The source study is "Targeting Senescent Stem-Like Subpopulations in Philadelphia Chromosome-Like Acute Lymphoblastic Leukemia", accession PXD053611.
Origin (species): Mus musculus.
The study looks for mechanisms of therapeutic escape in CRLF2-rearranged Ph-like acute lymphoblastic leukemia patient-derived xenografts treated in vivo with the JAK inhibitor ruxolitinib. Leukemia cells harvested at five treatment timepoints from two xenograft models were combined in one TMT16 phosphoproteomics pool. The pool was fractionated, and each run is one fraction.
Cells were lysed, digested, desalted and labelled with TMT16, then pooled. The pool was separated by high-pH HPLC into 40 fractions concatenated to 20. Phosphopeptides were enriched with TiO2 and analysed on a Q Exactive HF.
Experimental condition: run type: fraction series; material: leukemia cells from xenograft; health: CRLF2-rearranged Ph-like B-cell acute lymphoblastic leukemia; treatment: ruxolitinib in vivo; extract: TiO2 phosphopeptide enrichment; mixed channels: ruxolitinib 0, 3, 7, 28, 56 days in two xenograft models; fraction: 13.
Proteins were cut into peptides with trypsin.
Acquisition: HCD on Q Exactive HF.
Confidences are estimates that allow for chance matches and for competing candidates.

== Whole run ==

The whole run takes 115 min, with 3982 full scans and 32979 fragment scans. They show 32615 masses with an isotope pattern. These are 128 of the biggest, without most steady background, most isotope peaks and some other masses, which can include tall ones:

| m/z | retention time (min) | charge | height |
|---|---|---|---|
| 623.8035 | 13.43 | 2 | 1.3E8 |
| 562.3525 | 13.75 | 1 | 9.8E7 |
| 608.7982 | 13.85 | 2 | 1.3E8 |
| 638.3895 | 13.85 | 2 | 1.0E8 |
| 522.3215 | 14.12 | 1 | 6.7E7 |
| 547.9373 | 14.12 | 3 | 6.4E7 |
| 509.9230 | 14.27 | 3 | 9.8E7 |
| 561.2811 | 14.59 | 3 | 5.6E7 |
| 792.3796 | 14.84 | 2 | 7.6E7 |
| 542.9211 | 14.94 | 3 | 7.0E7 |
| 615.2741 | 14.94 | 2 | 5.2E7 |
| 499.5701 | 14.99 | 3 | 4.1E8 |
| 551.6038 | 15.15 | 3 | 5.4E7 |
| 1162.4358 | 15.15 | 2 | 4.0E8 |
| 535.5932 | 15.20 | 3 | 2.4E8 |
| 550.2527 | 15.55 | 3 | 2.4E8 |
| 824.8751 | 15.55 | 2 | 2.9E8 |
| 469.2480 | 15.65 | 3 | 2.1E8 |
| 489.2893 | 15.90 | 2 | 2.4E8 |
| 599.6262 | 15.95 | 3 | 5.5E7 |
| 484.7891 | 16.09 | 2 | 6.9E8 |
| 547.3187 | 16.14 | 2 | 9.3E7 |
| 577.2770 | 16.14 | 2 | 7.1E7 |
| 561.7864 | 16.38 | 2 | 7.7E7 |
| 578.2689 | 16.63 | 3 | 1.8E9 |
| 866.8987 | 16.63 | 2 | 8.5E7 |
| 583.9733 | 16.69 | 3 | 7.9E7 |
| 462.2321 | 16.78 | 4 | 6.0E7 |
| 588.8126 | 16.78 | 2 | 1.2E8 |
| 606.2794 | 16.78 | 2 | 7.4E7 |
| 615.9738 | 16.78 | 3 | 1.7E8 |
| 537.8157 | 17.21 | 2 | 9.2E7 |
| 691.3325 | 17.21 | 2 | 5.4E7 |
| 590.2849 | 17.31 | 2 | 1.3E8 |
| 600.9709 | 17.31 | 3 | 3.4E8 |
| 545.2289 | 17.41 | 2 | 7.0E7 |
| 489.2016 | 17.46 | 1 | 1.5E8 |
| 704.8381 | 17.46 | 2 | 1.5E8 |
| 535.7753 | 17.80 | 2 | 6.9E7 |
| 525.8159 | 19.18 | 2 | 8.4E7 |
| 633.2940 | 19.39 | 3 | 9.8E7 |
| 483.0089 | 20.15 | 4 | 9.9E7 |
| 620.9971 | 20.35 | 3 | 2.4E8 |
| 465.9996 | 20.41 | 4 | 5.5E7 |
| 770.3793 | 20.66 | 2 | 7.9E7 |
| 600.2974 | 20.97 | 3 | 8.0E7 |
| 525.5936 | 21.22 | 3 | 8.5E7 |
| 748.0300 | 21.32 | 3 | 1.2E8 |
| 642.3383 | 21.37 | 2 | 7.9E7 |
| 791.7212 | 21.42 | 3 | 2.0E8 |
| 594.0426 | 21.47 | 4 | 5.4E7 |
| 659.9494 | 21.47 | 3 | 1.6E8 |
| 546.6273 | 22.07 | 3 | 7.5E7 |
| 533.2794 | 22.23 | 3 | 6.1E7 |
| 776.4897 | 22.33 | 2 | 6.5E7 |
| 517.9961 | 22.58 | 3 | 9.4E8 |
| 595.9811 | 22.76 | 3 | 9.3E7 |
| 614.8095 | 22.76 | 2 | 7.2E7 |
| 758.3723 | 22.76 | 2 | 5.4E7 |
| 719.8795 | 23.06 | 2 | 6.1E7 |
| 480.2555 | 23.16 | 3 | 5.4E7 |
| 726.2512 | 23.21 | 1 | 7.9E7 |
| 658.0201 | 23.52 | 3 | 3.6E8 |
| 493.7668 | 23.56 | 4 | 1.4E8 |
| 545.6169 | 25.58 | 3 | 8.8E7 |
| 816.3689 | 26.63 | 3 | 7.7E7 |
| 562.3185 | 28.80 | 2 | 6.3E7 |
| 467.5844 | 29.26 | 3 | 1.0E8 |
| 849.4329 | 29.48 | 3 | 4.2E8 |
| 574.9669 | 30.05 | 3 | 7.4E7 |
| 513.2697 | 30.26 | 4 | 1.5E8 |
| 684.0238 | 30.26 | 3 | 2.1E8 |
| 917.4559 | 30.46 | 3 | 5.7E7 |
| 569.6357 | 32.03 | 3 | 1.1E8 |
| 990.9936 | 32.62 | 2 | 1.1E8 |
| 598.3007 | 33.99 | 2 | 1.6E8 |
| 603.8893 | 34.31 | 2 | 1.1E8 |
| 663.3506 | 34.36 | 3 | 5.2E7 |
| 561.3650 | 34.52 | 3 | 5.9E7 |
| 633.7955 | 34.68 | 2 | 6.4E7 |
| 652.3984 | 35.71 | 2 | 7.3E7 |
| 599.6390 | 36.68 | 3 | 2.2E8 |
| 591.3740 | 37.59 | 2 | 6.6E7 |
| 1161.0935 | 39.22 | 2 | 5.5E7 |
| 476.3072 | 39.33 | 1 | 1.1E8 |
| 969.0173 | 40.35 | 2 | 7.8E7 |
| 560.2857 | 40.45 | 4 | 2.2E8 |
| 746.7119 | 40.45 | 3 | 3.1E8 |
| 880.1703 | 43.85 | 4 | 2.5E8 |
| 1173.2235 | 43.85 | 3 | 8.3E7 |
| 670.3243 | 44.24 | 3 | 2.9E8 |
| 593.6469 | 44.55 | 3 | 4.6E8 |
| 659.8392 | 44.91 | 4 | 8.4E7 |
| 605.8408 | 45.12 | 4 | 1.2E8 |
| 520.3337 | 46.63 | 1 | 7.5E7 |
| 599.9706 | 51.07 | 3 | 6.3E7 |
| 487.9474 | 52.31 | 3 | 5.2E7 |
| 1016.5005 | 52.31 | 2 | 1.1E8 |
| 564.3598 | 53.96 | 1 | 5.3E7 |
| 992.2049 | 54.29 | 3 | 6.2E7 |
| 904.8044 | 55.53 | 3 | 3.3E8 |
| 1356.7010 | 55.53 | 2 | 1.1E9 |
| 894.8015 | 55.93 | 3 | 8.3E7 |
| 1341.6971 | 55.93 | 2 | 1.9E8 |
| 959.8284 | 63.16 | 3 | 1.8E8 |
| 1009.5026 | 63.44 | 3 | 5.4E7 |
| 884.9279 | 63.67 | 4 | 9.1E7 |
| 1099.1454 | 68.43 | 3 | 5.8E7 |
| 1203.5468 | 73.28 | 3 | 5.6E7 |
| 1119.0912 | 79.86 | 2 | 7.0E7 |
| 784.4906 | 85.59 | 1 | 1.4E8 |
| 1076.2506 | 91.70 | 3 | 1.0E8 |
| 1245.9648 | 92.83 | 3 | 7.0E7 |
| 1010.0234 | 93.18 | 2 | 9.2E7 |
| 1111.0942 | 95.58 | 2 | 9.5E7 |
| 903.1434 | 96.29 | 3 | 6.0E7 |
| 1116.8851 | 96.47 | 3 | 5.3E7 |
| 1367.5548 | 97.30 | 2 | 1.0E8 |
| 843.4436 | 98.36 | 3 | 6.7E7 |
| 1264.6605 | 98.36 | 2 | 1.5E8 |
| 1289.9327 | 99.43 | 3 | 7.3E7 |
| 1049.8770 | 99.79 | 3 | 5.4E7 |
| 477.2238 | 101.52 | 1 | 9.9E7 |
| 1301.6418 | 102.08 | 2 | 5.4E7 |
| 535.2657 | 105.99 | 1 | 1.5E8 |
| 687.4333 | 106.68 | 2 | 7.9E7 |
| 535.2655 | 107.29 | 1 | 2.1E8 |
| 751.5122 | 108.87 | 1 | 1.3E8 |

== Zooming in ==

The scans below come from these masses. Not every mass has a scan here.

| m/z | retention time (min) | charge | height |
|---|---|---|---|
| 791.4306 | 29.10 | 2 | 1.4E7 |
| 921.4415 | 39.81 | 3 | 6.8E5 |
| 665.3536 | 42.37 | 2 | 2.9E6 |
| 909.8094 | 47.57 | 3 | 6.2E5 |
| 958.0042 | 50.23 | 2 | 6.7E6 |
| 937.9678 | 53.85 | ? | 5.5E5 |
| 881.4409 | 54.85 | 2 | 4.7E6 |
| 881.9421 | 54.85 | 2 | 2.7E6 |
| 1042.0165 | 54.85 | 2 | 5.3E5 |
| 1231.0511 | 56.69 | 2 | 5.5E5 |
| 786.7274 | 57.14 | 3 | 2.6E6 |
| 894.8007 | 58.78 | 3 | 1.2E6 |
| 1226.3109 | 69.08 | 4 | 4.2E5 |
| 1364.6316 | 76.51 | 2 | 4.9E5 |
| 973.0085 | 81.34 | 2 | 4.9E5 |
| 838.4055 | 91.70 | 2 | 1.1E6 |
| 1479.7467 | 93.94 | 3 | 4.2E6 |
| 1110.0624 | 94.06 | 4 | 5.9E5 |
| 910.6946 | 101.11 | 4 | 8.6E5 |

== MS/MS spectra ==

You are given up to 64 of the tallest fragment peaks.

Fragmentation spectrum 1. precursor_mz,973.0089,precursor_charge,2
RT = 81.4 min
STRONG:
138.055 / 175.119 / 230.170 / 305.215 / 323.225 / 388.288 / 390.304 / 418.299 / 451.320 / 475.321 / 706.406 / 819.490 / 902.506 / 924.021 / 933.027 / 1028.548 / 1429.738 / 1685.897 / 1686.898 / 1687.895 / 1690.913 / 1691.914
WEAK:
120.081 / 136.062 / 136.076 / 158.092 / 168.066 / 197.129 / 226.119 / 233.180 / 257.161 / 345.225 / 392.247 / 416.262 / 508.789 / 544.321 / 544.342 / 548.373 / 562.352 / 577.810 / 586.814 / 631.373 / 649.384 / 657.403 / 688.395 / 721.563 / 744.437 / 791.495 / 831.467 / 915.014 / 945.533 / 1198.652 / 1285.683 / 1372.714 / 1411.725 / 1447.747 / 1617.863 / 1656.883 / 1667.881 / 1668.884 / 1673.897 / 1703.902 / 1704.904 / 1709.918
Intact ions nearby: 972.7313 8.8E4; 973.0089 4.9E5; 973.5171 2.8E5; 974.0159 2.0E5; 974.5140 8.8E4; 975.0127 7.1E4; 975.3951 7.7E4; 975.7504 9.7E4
Annotated peaks:
175.119 → y1
345.225 → y3
416.262 → y4
544.321 → y5
657.403 → y6
744.437 → y7
831.467 → y8
902.506 → y9
418.299 → b1
475.321 → b2
562.352 → b3
649.384 → b4
706.406 → b5
819.490 → b6
158.092 → y1-NH3
257.161 → y2-NH3
1028.548 → y11-H3PO4
1198.652 → y13-H3PO4
1285.683 → y14-H3PO4
1372.714 → y15-H3PO4
1429.738 → y16-H3PO4
544.342 → b3-H2O
631.373 → b4-H2O
688.395 → b5-H2O
945.533 → b8-H3PO4
390.304 → a1
791.495 → a6
924.021 → prec-H3PO4++
305.215 → cleaved tag
Sequences that fit:
- [+304.2071]-LGSSGLGS[+79.9663]ASSIQAAVR | confident

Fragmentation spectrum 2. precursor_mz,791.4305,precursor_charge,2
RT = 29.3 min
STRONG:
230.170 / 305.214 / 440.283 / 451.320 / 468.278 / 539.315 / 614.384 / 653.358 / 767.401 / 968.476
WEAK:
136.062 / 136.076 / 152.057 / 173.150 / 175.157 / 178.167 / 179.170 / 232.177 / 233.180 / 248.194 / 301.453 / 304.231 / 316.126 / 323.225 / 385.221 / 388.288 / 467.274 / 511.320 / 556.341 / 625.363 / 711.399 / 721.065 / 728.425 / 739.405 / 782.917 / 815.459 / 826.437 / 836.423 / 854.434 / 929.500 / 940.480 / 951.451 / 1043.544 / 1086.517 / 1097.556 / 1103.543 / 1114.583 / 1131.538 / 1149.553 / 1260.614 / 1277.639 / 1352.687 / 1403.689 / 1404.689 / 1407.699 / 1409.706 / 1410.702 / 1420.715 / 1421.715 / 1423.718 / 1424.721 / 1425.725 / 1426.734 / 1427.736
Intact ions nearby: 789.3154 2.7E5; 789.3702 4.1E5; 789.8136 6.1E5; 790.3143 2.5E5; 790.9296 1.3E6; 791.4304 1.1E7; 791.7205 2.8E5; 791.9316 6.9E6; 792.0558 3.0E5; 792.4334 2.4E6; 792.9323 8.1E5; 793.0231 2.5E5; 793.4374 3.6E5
Annotated peaks:
451.320 → y1
614.384 → y2
728.425 → y3
815.459 → y4
929.500 → y5
1043.544 → y6
1114.583 → y7
468.278 → b1
539.315 → b2
653.358 → b3
767.401 → b4
854.434 → b5
968.476 → b6
1131.538 → b7
711.399 → y3-NH3
1097.556 → y7-NH3
836.423 → b5-H2O
951.451 → b6-NH3
440.283 → a1
511.320 → a2
625.363 → a3
739.405 → a4
826.437 → a5
940.480 → a6
1103.543 → a7
782.917 → prec-NH3++
316.126 → internal NNS
136.076 → Y immonium
305.214 → cleaved tag
Sequences that fit:
- [+304.2071]-YANNSNYK[+304.2071] | confident

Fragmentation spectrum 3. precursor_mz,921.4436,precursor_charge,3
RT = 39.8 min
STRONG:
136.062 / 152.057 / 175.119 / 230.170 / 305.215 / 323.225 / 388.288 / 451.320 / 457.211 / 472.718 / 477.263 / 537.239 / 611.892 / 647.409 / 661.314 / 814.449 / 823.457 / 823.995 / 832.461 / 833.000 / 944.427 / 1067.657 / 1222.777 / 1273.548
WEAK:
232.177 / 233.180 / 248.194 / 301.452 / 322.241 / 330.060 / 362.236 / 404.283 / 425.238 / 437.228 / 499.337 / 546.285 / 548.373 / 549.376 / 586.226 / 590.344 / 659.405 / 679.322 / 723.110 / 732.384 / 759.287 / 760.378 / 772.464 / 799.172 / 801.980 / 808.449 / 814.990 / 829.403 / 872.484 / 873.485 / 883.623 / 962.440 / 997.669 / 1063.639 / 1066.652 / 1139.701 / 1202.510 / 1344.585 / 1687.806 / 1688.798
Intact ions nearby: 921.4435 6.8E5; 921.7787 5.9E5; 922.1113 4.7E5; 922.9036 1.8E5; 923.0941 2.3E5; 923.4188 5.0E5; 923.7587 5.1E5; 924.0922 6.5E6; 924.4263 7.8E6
Annotated peaks:
451.320 → y1
883.623 → y2
997.669 → y3
499.337 → y3++
1222.777 → y5
611.892 → y5++
647.409 → y6++
362.236 → b1
477.263 → b2
759.287 → b4
546.285 → b3-H3PO4
661.314 → b4-H3PO4
760.378 → b5-H3PO4
772.464 → internal PQNK[+304.2071]
305.215 → cleaved tag
Sequences that fit:
- [+304.2071]-GDS[+79.9663]DVS[+79.9663]DEEAAPQNK[+304.2071]K[+304.2071] | confident

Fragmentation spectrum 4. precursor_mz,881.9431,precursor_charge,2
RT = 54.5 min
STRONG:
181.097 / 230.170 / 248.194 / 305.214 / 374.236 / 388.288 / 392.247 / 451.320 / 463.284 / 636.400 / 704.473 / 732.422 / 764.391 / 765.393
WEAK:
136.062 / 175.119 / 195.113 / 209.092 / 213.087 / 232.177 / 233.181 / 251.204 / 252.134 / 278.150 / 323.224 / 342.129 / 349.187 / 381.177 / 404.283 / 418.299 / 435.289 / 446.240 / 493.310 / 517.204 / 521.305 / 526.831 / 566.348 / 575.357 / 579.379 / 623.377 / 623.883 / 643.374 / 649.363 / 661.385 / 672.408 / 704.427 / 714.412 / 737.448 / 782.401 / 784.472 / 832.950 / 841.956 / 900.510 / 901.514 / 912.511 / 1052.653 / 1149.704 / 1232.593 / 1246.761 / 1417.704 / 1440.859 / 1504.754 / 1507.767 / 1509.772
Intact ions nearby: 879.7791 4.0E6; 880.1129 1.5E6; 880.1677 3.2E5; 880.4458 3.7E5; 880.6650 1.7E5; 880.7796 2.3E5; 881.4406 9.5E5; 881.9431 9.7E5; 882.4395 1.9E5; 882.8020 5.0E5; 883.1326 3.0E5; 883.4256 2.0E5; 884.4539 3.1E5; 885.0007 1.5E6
Annotated peaks:
451.320 → y1
579.379 → y2
636.400 → y3
737.448 → y4
900.510 → y5
521.305 → b2-H3PO4
649.363 → b3-H3PO4
764.391 → b4-H3PO4
305.214 → cleaved tag
765.393 → b4-H3PO4 isotope
901.514 → y5 isotope
Sequences that fit:
- [+304.2071]-S[+79.9663]FQDYTGQK[+304.2071] isolated at M+1 | probable

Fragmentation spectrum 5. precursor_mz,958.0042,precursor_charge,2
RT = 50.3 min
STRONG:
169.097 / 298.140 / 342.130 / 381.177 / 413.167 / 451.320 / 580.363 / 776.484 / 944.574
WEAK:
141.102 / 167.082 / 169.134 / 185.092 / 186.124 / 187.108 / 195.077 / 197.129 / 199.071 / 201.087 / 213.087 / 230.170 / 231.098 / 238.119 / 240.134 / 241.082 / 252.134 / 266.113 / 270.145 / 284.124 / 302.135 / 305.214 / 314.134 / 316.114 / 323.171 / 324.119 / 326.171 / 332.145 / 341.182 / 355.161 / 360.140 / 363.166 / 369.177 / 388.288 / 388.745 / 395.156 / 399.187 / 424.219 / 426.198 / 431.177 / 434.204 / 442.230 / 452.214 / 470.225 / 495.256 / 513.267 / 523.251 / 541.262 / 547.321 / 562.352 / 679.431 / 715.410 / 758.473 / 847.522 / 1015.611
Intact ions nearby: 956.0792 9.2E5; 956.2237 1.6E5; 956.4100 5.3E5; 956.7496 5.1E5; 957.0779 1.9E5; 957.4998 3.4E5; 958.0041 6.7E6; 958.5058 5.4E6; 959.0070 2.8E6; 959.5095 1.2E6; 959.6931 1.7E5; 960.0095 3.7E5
Annotated peaks:
451.320 → y1
580.363 → y2
679.431 → y3
776.484 → y4
847.522 → y5
944.574 → y6
1015.611 → y7
360.140 → b3
431.177 → b4
562.352 → y2-H2O
758.473 → y4-H2O
241.082 → b2-H2O
342.130 → b3-H2O
413.167 → b4-H2O
231.098 → a2
332.145 → a3
141.102 → internal AP-CO
169.097 → internal AP
169.134 → internal PV-CO
197.129 → internal PV
201.087 → internal AE
240.134 → internal APA
252.134 → internal TAP-H2O
270.145 → internal TAP
284.124 → internal ETA-H2O
298.140 → internal PAE
302.135 → internal ETA
326.171 → internal PVE
341.182 → internal TAPA
369.177 → internal APAE
399.187 → internal ETAP
470.225 → internal PAETA
541.262 → internal PAETAA
305.214 → cleaved tag
Sequences that fit:
- [+42.0106]-SETAPAETAAPAPVEK[+304.2071] | confident

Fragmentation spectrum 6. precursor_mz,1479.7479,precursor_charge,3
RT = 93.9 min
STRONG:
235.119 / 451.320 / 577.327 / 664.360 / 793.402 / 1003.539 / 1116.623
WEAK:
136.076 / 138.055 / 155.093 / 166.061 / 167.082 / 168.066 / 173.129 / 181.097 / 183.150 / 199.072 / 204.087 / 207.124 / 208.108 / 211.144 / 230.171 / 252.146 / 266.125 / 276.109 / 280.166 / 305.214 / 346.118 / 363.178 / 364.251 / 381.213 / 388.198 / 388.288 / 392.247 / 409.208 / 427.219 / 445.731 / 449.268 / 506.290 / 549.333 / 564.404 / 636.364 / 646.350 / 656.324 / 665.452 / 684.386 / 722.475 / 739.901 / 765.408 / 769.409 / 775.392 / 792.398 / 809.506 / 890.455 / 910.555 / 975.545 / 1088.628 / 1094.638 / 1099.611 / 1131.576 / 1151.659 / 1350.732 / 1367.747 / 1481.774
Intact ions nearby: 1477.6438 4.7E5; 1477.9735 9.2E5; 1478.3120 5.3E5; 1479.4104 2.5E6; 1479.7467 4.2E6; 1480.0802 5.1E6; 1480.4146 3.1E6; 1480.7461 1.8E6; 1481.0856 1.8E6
Annotated peaks:
451.320 → y1
564.404 → y2
665.452 → y3
722.475 → y4
809.506 → y5
910.555 → y6
1094.638 → y8
1151.659 → y9
1367.747 → y11
1481.774 → y13
392.247 → b1
449.268 → b2
506.290 → b3
577.327 → b4
664.360 → b5
793.402 → b6
890.455 → b7
1003.539 → b8
1116.623 → b9
1350.732 → b11
739.901 → b12++
646.350 → b5-H2O
775.392 → b6-H2O
364.251 → a1
549.333 → a4
636.364 → a5
765.408 → a6
975.545 → a8
1088.628 → a9
183.150 → internal PL-CO
207.124 → internal PH-CO
211.144 → internal PL
235.119 → internal PH
266.125 → internal HQ
346.118 → internal C[+57.0215]GQ
363.178 → internal PHQ
427.219 → internal SEPL
656.324 → internal PSLETQ
136.076 → Y immonium
305.214 → cleaved tag
Sequences that fit:
- [+304.2071]-SGGASEPLLPHQPSLETQLYC[+57.0215]GQAEGGSEGPSTSGTLK[+304.2071] isolated at M+1 | confident

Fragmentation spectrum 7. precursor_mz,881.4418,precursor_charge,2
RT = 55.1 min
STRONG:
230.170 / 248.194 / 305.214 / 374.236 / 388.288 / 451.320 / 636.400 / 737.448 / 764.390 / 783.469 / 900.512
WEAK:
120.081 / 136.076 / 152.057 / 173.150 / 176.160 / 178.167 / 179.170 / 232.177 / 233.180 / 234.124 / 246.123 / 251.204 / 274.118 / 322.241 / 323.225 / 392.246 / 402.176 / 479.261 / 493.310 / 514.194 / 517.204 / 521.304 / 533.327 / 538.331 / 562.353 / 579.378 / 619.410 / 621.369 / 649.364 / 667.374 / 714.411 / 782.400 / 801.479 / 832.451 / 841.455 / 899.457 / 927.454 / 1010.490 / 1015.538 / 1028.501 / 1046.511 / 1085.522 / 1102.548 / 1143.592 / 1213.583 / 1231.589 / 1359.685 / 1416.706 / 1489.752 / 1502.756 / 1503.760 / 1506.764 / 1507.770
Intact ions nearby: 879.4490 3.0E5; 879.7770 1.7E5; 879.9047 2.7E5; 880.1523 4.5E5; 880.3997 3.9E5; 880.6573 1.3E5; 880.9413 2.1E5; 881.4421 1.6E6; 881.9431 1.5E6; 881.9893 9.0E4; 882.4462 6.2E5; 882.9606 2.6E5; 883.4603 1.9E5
Annotated peaks:
451.320 → y1
579.378 → y2
636.400 → y3
737.448 → y4
900.512 → y5
1015.538 → y6
1143.592 → y7
562.353 → y2-NH3
521.304 → b2-H3PO4
649.364 → b3-H3PO4
764.390 → b4-H3PO4
927.454 → b5-H3PO4
1028.501 → b6-H3PO4
1085.522 → b7-H3PO4
1213.583 → b8-H3PO4
832.451 → prec-H3PO4++
120.081 → F immonium
136.076 → Y immonium
305.214 → cleaved tag
Sequences that fit:
- [+304.2071]-S[+79.9663]FQDYTGQK[+304.2071] | confident

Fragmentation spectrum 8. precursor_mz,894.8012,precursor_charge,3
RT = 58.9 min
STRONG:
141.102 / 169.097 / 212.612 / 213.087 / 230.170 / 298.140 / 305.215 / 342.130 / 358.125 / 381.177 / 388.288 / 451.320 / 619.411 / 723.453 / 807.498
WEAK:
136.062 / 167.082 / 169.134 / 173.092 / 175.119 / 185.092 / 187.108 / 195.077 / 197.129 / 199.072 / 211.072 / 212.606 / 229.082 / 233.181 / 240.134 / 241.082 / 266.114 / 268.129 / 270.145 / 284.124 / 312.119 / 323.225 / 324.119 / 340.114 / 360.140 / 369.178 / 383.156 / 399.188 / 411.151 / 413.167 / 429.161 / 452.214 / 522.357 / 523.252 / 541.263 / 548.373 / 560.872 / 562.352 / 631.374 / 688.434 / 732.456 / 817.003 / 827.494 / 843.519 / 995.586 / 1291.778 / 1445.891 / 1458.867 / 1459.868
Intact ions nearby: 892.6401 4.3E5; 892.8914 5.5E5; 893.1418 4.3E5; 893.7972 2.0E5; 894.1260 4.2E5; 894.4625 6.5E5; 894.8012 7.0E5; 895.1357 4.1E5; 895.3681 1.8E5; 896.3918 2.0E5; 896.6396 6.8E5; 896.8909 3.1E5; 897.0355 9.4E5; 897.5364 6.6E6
Annotated peaks:
451.320 → y1
522.357 → y2
619.411 → y3
360.140 → b3
688.434 → y4-H3PO4
560.872 → y5-H3PO4++
1445.891 → y8-H3PO4
723.453 → y8-H3PO4++
807.498 → y10-H3PO4++
241.082 → b2-H2O
342.130 → b3-H2O
413.167 → b4-H2O
240.134 → internal APA
270.145 → internal TAP
298.140 → internal PAE
369.178 → internal APAE
399.188 → internal ETAP
541.263 → internal PAETAA
305.215 → cleaved tag
Sequences that fit:
- [+42.0106]-SETAPAETAAPAPVEK[+304.2071]S[+79.9663]PAK[+304.2071] | probable

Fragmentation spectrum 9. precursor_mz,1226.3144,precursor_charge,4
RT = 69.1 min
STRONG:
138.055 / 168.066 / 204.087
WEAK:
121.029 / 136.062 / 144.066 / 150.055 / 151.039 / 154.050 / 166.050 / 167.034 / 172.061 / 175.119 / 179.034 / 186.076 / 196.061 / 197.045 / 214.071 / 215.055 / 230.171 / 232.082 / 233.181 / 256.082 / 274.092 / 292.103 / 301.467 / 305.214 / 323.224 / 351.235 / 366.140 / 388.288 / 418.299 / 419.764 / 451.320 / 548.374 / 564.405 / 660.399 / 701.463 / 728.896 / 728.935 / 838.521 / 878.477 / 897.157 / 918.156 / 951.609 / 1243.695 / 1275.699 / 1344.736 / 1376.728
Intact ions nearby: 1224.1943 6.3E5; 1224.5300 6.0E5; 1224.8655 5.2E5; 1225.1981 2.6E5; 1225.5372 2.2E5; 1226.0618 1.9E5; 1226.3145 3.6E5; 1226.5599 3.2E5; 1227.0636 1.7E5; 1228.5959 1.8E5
Annotated peaks: none made
Sequences that fit: unknown

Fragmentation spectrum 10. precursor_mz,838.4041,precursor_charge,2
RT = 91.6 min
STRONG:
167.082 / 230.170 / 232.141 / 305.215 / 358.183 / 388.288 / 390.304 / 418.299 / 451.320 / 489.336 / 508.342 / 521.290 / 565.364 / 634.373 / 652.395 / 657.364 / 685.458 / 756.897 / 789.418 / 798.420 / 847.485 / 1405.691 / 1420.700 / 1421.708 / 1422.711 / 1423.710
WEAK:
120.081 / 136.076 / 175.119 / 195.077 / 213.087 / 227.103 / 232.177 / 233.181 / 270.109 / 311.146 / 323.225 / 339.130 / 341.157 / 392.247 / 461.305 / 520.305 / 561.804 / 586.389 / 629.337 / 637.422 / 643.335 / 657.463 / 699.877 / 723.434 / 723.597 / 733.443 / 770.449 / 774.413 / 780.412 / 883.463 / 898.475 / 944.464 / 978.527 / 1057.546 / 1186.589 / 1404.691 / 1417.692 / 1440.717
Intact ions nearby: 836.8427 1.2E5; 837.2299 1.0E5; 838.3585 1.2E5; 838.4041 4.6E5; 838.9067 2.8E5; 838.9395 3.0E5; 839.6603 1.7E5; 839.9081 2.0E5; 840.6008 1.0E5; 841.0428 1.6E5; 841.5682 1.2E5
Annotated peaks:
175.119 → y1
232.141 → y2
392.247 → b1
521.290 → b2
634.373 → b3
733.443 → b4
847.485 → b5
978.527 → b6
358.183 → y4-H3PO4
944.464 → y9-H3PO4
1057.546 → y10-H3PO4
1186.589 → y11-H3PO4
789.418 → prec-H3PO4++
305.215 → cleaved tag
Sequences that fit:
- [+304.2071]-SEIVNMLEGS[+79.9663]GR | confident

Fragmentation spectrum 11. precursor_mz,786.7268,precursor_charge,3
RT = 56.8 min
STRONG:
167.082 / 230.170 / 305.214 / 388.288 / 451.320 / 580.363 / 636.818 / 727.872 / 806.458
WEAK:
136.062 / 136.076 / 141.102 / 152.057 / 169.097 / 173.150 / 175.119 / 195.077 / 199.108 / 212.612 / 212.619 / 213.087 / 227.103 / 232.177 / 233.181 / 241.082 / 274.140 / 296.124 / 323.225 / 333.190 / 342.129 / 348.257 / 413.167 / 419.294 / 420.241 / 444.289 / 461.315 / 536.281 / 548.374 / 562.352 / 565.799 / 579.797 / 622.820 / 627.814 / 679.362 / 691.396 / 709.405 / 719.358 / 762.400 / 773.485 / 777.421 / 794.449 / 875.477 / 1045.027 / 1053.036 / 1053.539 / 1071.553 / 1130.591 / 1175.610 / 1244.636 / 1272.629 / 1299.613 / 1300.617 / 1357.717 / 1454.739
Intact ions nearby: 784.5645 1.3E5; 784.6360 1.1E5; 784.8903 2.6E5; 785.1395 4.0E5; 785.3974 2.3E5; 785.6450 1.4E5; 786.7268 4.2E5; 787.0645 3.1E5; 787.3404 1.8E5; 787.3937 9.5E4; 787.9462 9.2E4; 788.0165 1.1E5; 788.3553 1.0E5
Annotated peaks:
451.320 → y1
580.363 → y2
709.405 → y3
806.458 → y4
461.315 → b1
794.449 → b4
1071.553 → b6
536.281 → b6++
579.797 → b7++
1272.629 → b8
636.818 → b8++
562.352 → y2-H2O
691.396 → y3-H2O
875.477 → y5-H3PO4
777.421 → b4-NH3
1053.539 → b6-H2O
627.814 → b8-H2O++
1454.739 → b10-H3PO4
727.872 → b10-H3PO4++
1244.636 → a8
199.108 → internal PE-CO
227.103 → internal PE
136.076 → Y immonium
305.214 → cleaved tag
Sequences that fit:
- [+304.2071]-RFGEYNSNIS[+79.9663]PEEK[+304.2071] | confident

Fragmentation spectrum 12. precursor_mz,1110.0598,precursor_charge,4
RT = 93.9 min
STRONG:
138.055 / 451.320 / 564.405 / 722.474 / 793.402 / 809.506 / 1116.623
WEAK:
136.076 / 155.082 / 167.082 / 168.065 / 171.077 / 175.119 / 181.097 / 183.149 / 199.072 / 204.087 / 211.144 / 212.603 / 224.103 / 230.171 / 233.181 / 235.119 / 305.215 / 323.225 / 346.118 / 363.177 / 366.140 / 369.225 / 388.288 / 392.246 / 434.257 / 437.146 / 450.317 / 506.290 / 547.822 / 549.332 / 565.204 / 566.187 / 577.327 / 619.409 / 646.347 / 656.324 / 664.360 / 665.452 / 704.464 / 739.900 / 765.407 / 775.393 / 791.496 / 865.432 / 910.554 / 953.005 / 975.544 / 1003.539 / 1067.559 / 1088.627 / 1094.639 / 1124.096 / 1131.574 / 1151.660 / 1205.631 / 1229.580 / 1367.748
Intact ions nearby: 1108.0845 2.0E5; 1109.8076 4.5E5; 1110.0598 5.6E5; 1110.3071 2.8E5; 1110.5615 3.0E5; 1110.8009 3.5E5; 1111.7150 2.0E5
Annotated peaks:
451.320 → y1
564.405 → y2
665.452 → y3
722.474 → y4
809.506 → y5
910.554 → y6
1094.639 → y8
547.822 → y8++
1151.660 → y9
392.246 → b1
506.290 → b3
577.327 → b4
664.360 → b5
793.402 → b6
1003.539 → b8
1116.623 → b9
739.900 → b12++
953.005 → b16++
1067.559 → b18++
1124.096 → b19++
1205.631 → b20++
704.464 → y4-H2O
791.496 → y5-H2O
646.347 → b5-H2O
775.393 → b6-H2O
549.332 → a4
765.407 → a6
975.544 → a8
1088.627 → a9
155.082 → internal GP
183.149 → internal PL-CO
211.144 → internal PL
235.119 → internal PH
346.118 → internal C[+57.0215]GQ
363.177 → internal PHQ
656.324 → internal PSLETQ
136.076 → Y immonium
305.215 → cleaved tag
Sequences that fit:
- [+304.2071]-SGGASEPLLPHQPSLETQLYC[+57.0215]GQAEGGSEGPSTSGTLK[+304.2071] isolated at M+1 | probable
- [+304.2071]-SGGASEPLLPHQPSLETQLYC[+57.0215]GQ[+0.9840]AEGGSEGPSTSGTLK[+304.2071] | unlikely
Deamidation and a 13C precursor both add about 1 Da.

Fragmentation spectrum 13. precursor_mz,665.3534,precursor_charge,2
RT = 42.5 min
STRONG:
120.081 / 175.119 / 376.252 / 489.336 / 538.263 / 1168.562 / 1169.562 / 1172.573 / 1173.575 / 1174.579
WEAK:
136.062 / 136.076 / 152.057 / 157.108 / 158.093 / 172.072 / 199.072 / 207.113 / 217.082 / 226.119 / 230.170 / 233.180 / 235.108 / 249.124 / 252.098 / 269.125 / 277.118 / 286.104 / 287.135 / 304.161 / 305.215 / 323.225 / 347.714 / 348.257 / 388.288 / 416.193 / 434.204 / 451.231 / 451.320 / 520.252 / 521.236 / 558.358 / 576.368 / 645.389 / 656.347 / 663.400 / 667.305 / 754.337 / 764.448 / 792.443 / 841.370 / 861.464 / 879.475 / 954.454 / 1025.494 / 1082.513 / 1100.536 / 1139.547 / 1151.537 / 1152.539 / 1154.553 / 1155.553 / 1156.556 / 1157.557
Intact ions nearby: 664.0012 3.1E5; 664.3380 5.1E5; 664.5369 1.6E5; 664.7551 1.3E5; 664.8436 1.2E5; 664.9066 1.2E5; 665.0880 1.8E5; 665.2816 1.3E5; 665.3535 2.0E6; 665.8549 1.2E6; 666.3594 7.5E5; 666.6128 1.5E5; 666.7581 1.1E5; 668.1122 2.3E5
Annotated peaks:
175.119 → y1
304.161 → y2
451.231 → y3
538.263 → y4
667.305 → y5
754.337 → y6
841.370 → y7
954.454 → y8
376.252 → b1
489.336 → b2
576.368 → b3
663.400 → b4
792.443 → b5
879.475 → b6
157.108 → y1-H2O
158.093 → y1-NH3
287.135 → y2-NH3
434.204 → y3-NH3
520.252 → y4-H2O
521.236 → y4-NH3
558.358 → b3-H2O
645.389 → b4-H2O
861.464 → b6-H2O
348.257 → a1
764.448 → a5
656.347 → prec-H2O++
199.072 → internal SE-H2O
207.113 → internal SF-CO
217.082 → internal SE
235.108 → internal SF
249.124 → internal FE-CO
277.118 → internal FE
120.081 → F immonium
305.215 → cleaved tag
Sequences that fit:
- [+304.2071]-ALSSESFER | confident

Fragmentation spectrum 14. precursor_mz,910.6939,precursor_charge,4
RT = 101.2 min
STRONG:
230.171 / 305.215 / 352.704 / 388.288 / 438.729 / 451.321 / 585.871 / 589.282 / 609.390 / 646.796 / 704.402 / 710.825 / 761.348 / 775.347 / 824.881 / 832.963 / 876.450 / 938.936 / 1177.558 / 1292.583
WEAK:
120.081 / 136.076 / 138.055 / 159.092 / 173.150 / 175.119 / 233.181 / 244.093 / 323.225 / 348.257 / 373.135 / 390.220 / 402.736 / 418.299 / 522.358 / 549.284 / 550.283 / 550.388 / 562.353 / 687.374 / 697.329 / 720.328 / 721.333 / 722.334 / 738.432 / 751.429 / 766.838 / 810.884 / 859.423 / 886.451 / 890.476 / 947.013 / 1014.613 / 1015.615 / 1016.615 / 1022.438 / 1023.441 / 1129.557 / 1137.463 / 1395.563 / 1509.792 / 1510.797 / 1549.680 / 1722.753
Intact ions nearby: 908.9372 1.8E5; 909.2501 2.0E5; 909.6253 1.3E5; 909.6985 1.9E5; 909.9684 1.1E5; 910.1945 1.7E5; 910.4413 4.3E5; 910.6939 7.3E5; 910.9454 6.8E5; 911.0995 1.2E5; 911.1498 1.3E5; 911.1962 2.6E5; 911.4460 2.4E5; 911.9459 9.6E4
Annotated peaks:
451.321 → y1
522.358 → y2
609.390 → y3
738.432 → y4
585.871 → y5++
704.402 → b4
352.704 → b4++
876.450 → b6
438.729 → b6++
1177.558 → b8
589.282 → b8++
1292.583 → b9
646.796 → b9++
710.825 → b10++
1549.680 → b11
775.347 → b11++
824.881 → b12++
938.936 → b14++
751.429 → y8-H3PO4++
832.963 → y9-H3PO4++
890.476 → y10-H3PO4++
947.013 → y11-H3PO4++
687.374 → b4-NH3
859.423 → b6-NH3
766.838 → b11-NH3++
244.093 → internal DQ
373.135 → internal DQE
562.353 → internal K[+304.2071]E
120.081 → F immonium
136.076 → Y immonium
159.092 → W immonium
305.215 → cleaved tag
Sequences that fit:
- [+304.2071]-GRADGDWDDQEVLDYFS[+79.9663]DK[+304.2071]ESAK[+304.2071] isolated at M+1 | confident

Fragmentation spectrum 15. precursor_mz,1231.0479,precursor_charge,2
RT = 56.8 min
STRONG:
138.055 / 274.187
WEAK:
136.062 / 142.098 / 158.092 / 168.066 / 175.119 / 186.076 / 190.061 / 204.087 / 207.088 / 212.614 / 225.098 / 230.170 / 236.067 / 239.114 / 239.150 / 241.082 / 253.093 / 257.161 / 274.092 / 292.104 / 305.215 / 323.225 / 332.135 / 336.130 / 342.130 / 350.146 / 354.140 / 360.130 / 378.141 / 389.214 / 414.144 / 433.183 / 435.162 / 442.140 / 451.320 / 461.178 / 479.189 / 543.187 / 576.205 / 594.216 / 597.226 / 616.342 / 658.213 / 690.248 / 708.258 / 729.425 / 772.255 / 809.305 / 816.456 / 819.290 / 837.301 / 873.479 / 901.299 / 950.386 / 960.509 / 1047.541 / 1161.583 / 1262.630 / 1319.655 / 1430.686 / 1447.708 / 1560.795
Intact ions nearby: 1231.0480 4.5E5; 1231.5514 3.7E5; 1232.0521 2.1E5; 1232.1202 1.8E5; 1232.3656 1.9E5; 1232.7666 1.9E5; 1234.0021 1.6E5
Annotated peaks:
175.119 → y1
274.187 → y2
389.214 → y3
616.342 → y6
729.425 → y7
816.456 → y8
873.479 → y9
960.509 → y10
1047.541 → y11
1161.583 → y12
1262.630 → y13
1319.655 → y14
1447.708 → y15
1560.795 → y16
442.140 → b3
543.187 → b4
658.213 → b5
772.255 → b6
901.299 → b7
158.092 → y1-NH3
257.161 → y2-NH3
1430.686 → y15-NH3
241.082 → b2-CH4SO
378.141 → b3-CH4SO
479.189 → b4-CH4SO
594.216 → b5-CH4SO
708.258 → b6-CH4SO
837.301 → b7-CH4SO
950.386 → b8-CH4SO
414.144 → a3
225.098 → internal DH-CO
239.114 → internal HT
253.093 → internal DH
336.130 → internal DHT-H2O
354.140 → internal DHT
Sequences that fit:
- [+42.0106]-M[+15.9949]DHTDNELQGTNSSGSLGGLDVR | confident

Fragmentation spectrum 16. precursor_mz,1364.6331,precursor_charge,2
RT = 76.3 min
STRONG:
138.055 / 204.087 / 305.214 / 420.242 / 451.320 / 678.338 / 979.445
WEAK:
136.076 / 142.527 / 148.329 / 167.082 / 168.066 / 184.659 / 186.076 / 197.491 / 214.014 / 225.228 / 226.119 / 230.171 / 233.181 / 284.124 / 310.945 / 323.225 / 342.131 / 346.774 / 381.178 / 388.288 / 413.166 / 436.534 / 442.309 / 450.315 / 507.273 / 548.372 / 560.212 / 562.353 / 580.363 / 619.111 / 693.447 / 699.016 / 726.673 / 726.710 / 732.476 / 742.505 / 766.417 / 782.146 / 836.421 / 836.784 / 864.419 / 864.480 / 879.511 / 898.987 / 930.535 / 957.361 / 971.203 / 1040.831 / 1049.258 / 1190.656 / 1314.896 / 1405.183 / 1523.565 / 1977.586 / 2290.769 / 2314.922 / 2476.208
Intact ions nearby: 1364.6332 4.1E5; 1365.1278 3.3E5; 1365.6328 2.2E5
Annotated peaks:
451.320 → y1
580.363 → y2
693.447 → y3
879.511 → y5
420.242 → b1
507.273 → b2
678.338 → b4
864.419 → b5
979.445 → b6
562.353 → y2-H2O
1190.656 → y8-H3PO4
836.421 → a5
305.214 → cleaved tag
Sequences that fit:
- [+304.2071]-DSGNWDTSGSELS[+79.9663]EGELEK[+304.2071] | possible
- [+304.2071]-DSGNWDT[+79.9663]SGSELSEGELEK[+304.2071] | unlikely
- [+304.2071]-DSGNWDTS[+79.9663]GSELSEGELEK[+304.2071] | unlikely
- [+304.2071]-DSGNWDTSGS[+79.9663]ELSEGELEK[+304.2071] | unlikely
Positional isomers that this scan does not fully resolve.

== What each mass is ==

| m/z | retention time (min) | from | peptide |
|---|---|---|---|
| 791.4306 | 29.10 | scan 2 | [+304.2071]-YANNSNYK[+304.2071] |
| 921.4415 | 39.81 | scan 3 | [+304.2071]-GDS[+79.9663]DVS[+79.9663]DEEAAPQNK[+304.2071]K[+304.2071] |
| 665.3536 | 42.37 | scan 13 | [+304.2071]-ALSSESFER |
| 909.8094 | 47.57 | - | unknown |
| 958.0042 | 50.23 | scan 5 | [+42.0106]-SETAPAETAAPAPVEK[+304.2071] |
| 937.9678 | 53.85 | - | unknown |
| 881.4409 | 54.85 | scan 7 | [+304.2071]-S[+79.9663]FQDYTGQK[+304.2071] |
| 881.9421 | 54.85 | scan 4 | [+304.2071]-S[+79.9663]FQDYTGQK[+304.2071] isolated at M+1 |
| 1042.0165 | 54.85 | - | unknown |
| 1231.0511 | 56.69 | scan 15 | [+42.0106]-M[+15.9949]DHTDNELQGTNSSGSLGGLDVR |
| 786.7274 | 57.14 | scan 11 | [+304.2071]-RFGEYNSNIS[+79.9663]PEEK[+304.2071] |
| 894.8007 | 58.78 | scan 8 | [+42.0106]-SETAPAETAAPAPVEK[+304.2071]S[+79.9663]PAK[+304.2071] |
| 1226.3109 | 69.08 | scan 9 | unknown |
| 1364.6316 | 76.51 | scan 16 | [+304.2071]-DSGNWDTSGSELS[+79.9663]EGELEK[+304.2071] (site uncertain) |
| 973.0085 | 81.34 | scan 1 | [+304.2071]-LGSSGLGS[+79.9663]ASSIQAAVR |
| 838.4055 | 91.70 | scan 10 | [+304.2071]-SEIVNMLEGS[+79.9663]GR |
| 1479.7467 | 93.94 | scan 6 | [+304.2071]-SGGASEPLLPHQPSLETQLYC[+57.0215]GQAEGGSEGPSTSGTLK[+304.2071] isolated at M+1 |
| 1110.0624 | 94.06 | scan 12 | [+304.2071]-SGGASEPLLPHQPSLETQLYC[+57.0215]GQAEGGSEGPSTSGTLK[+304.2071] isolated at M+1 |
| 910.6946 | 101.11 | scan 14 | [+304.2071]-GRADGDWDDQEVLDYFS[+79.9663]DK[+304.2071]ESAK[+304.2071] isolated at M+1 |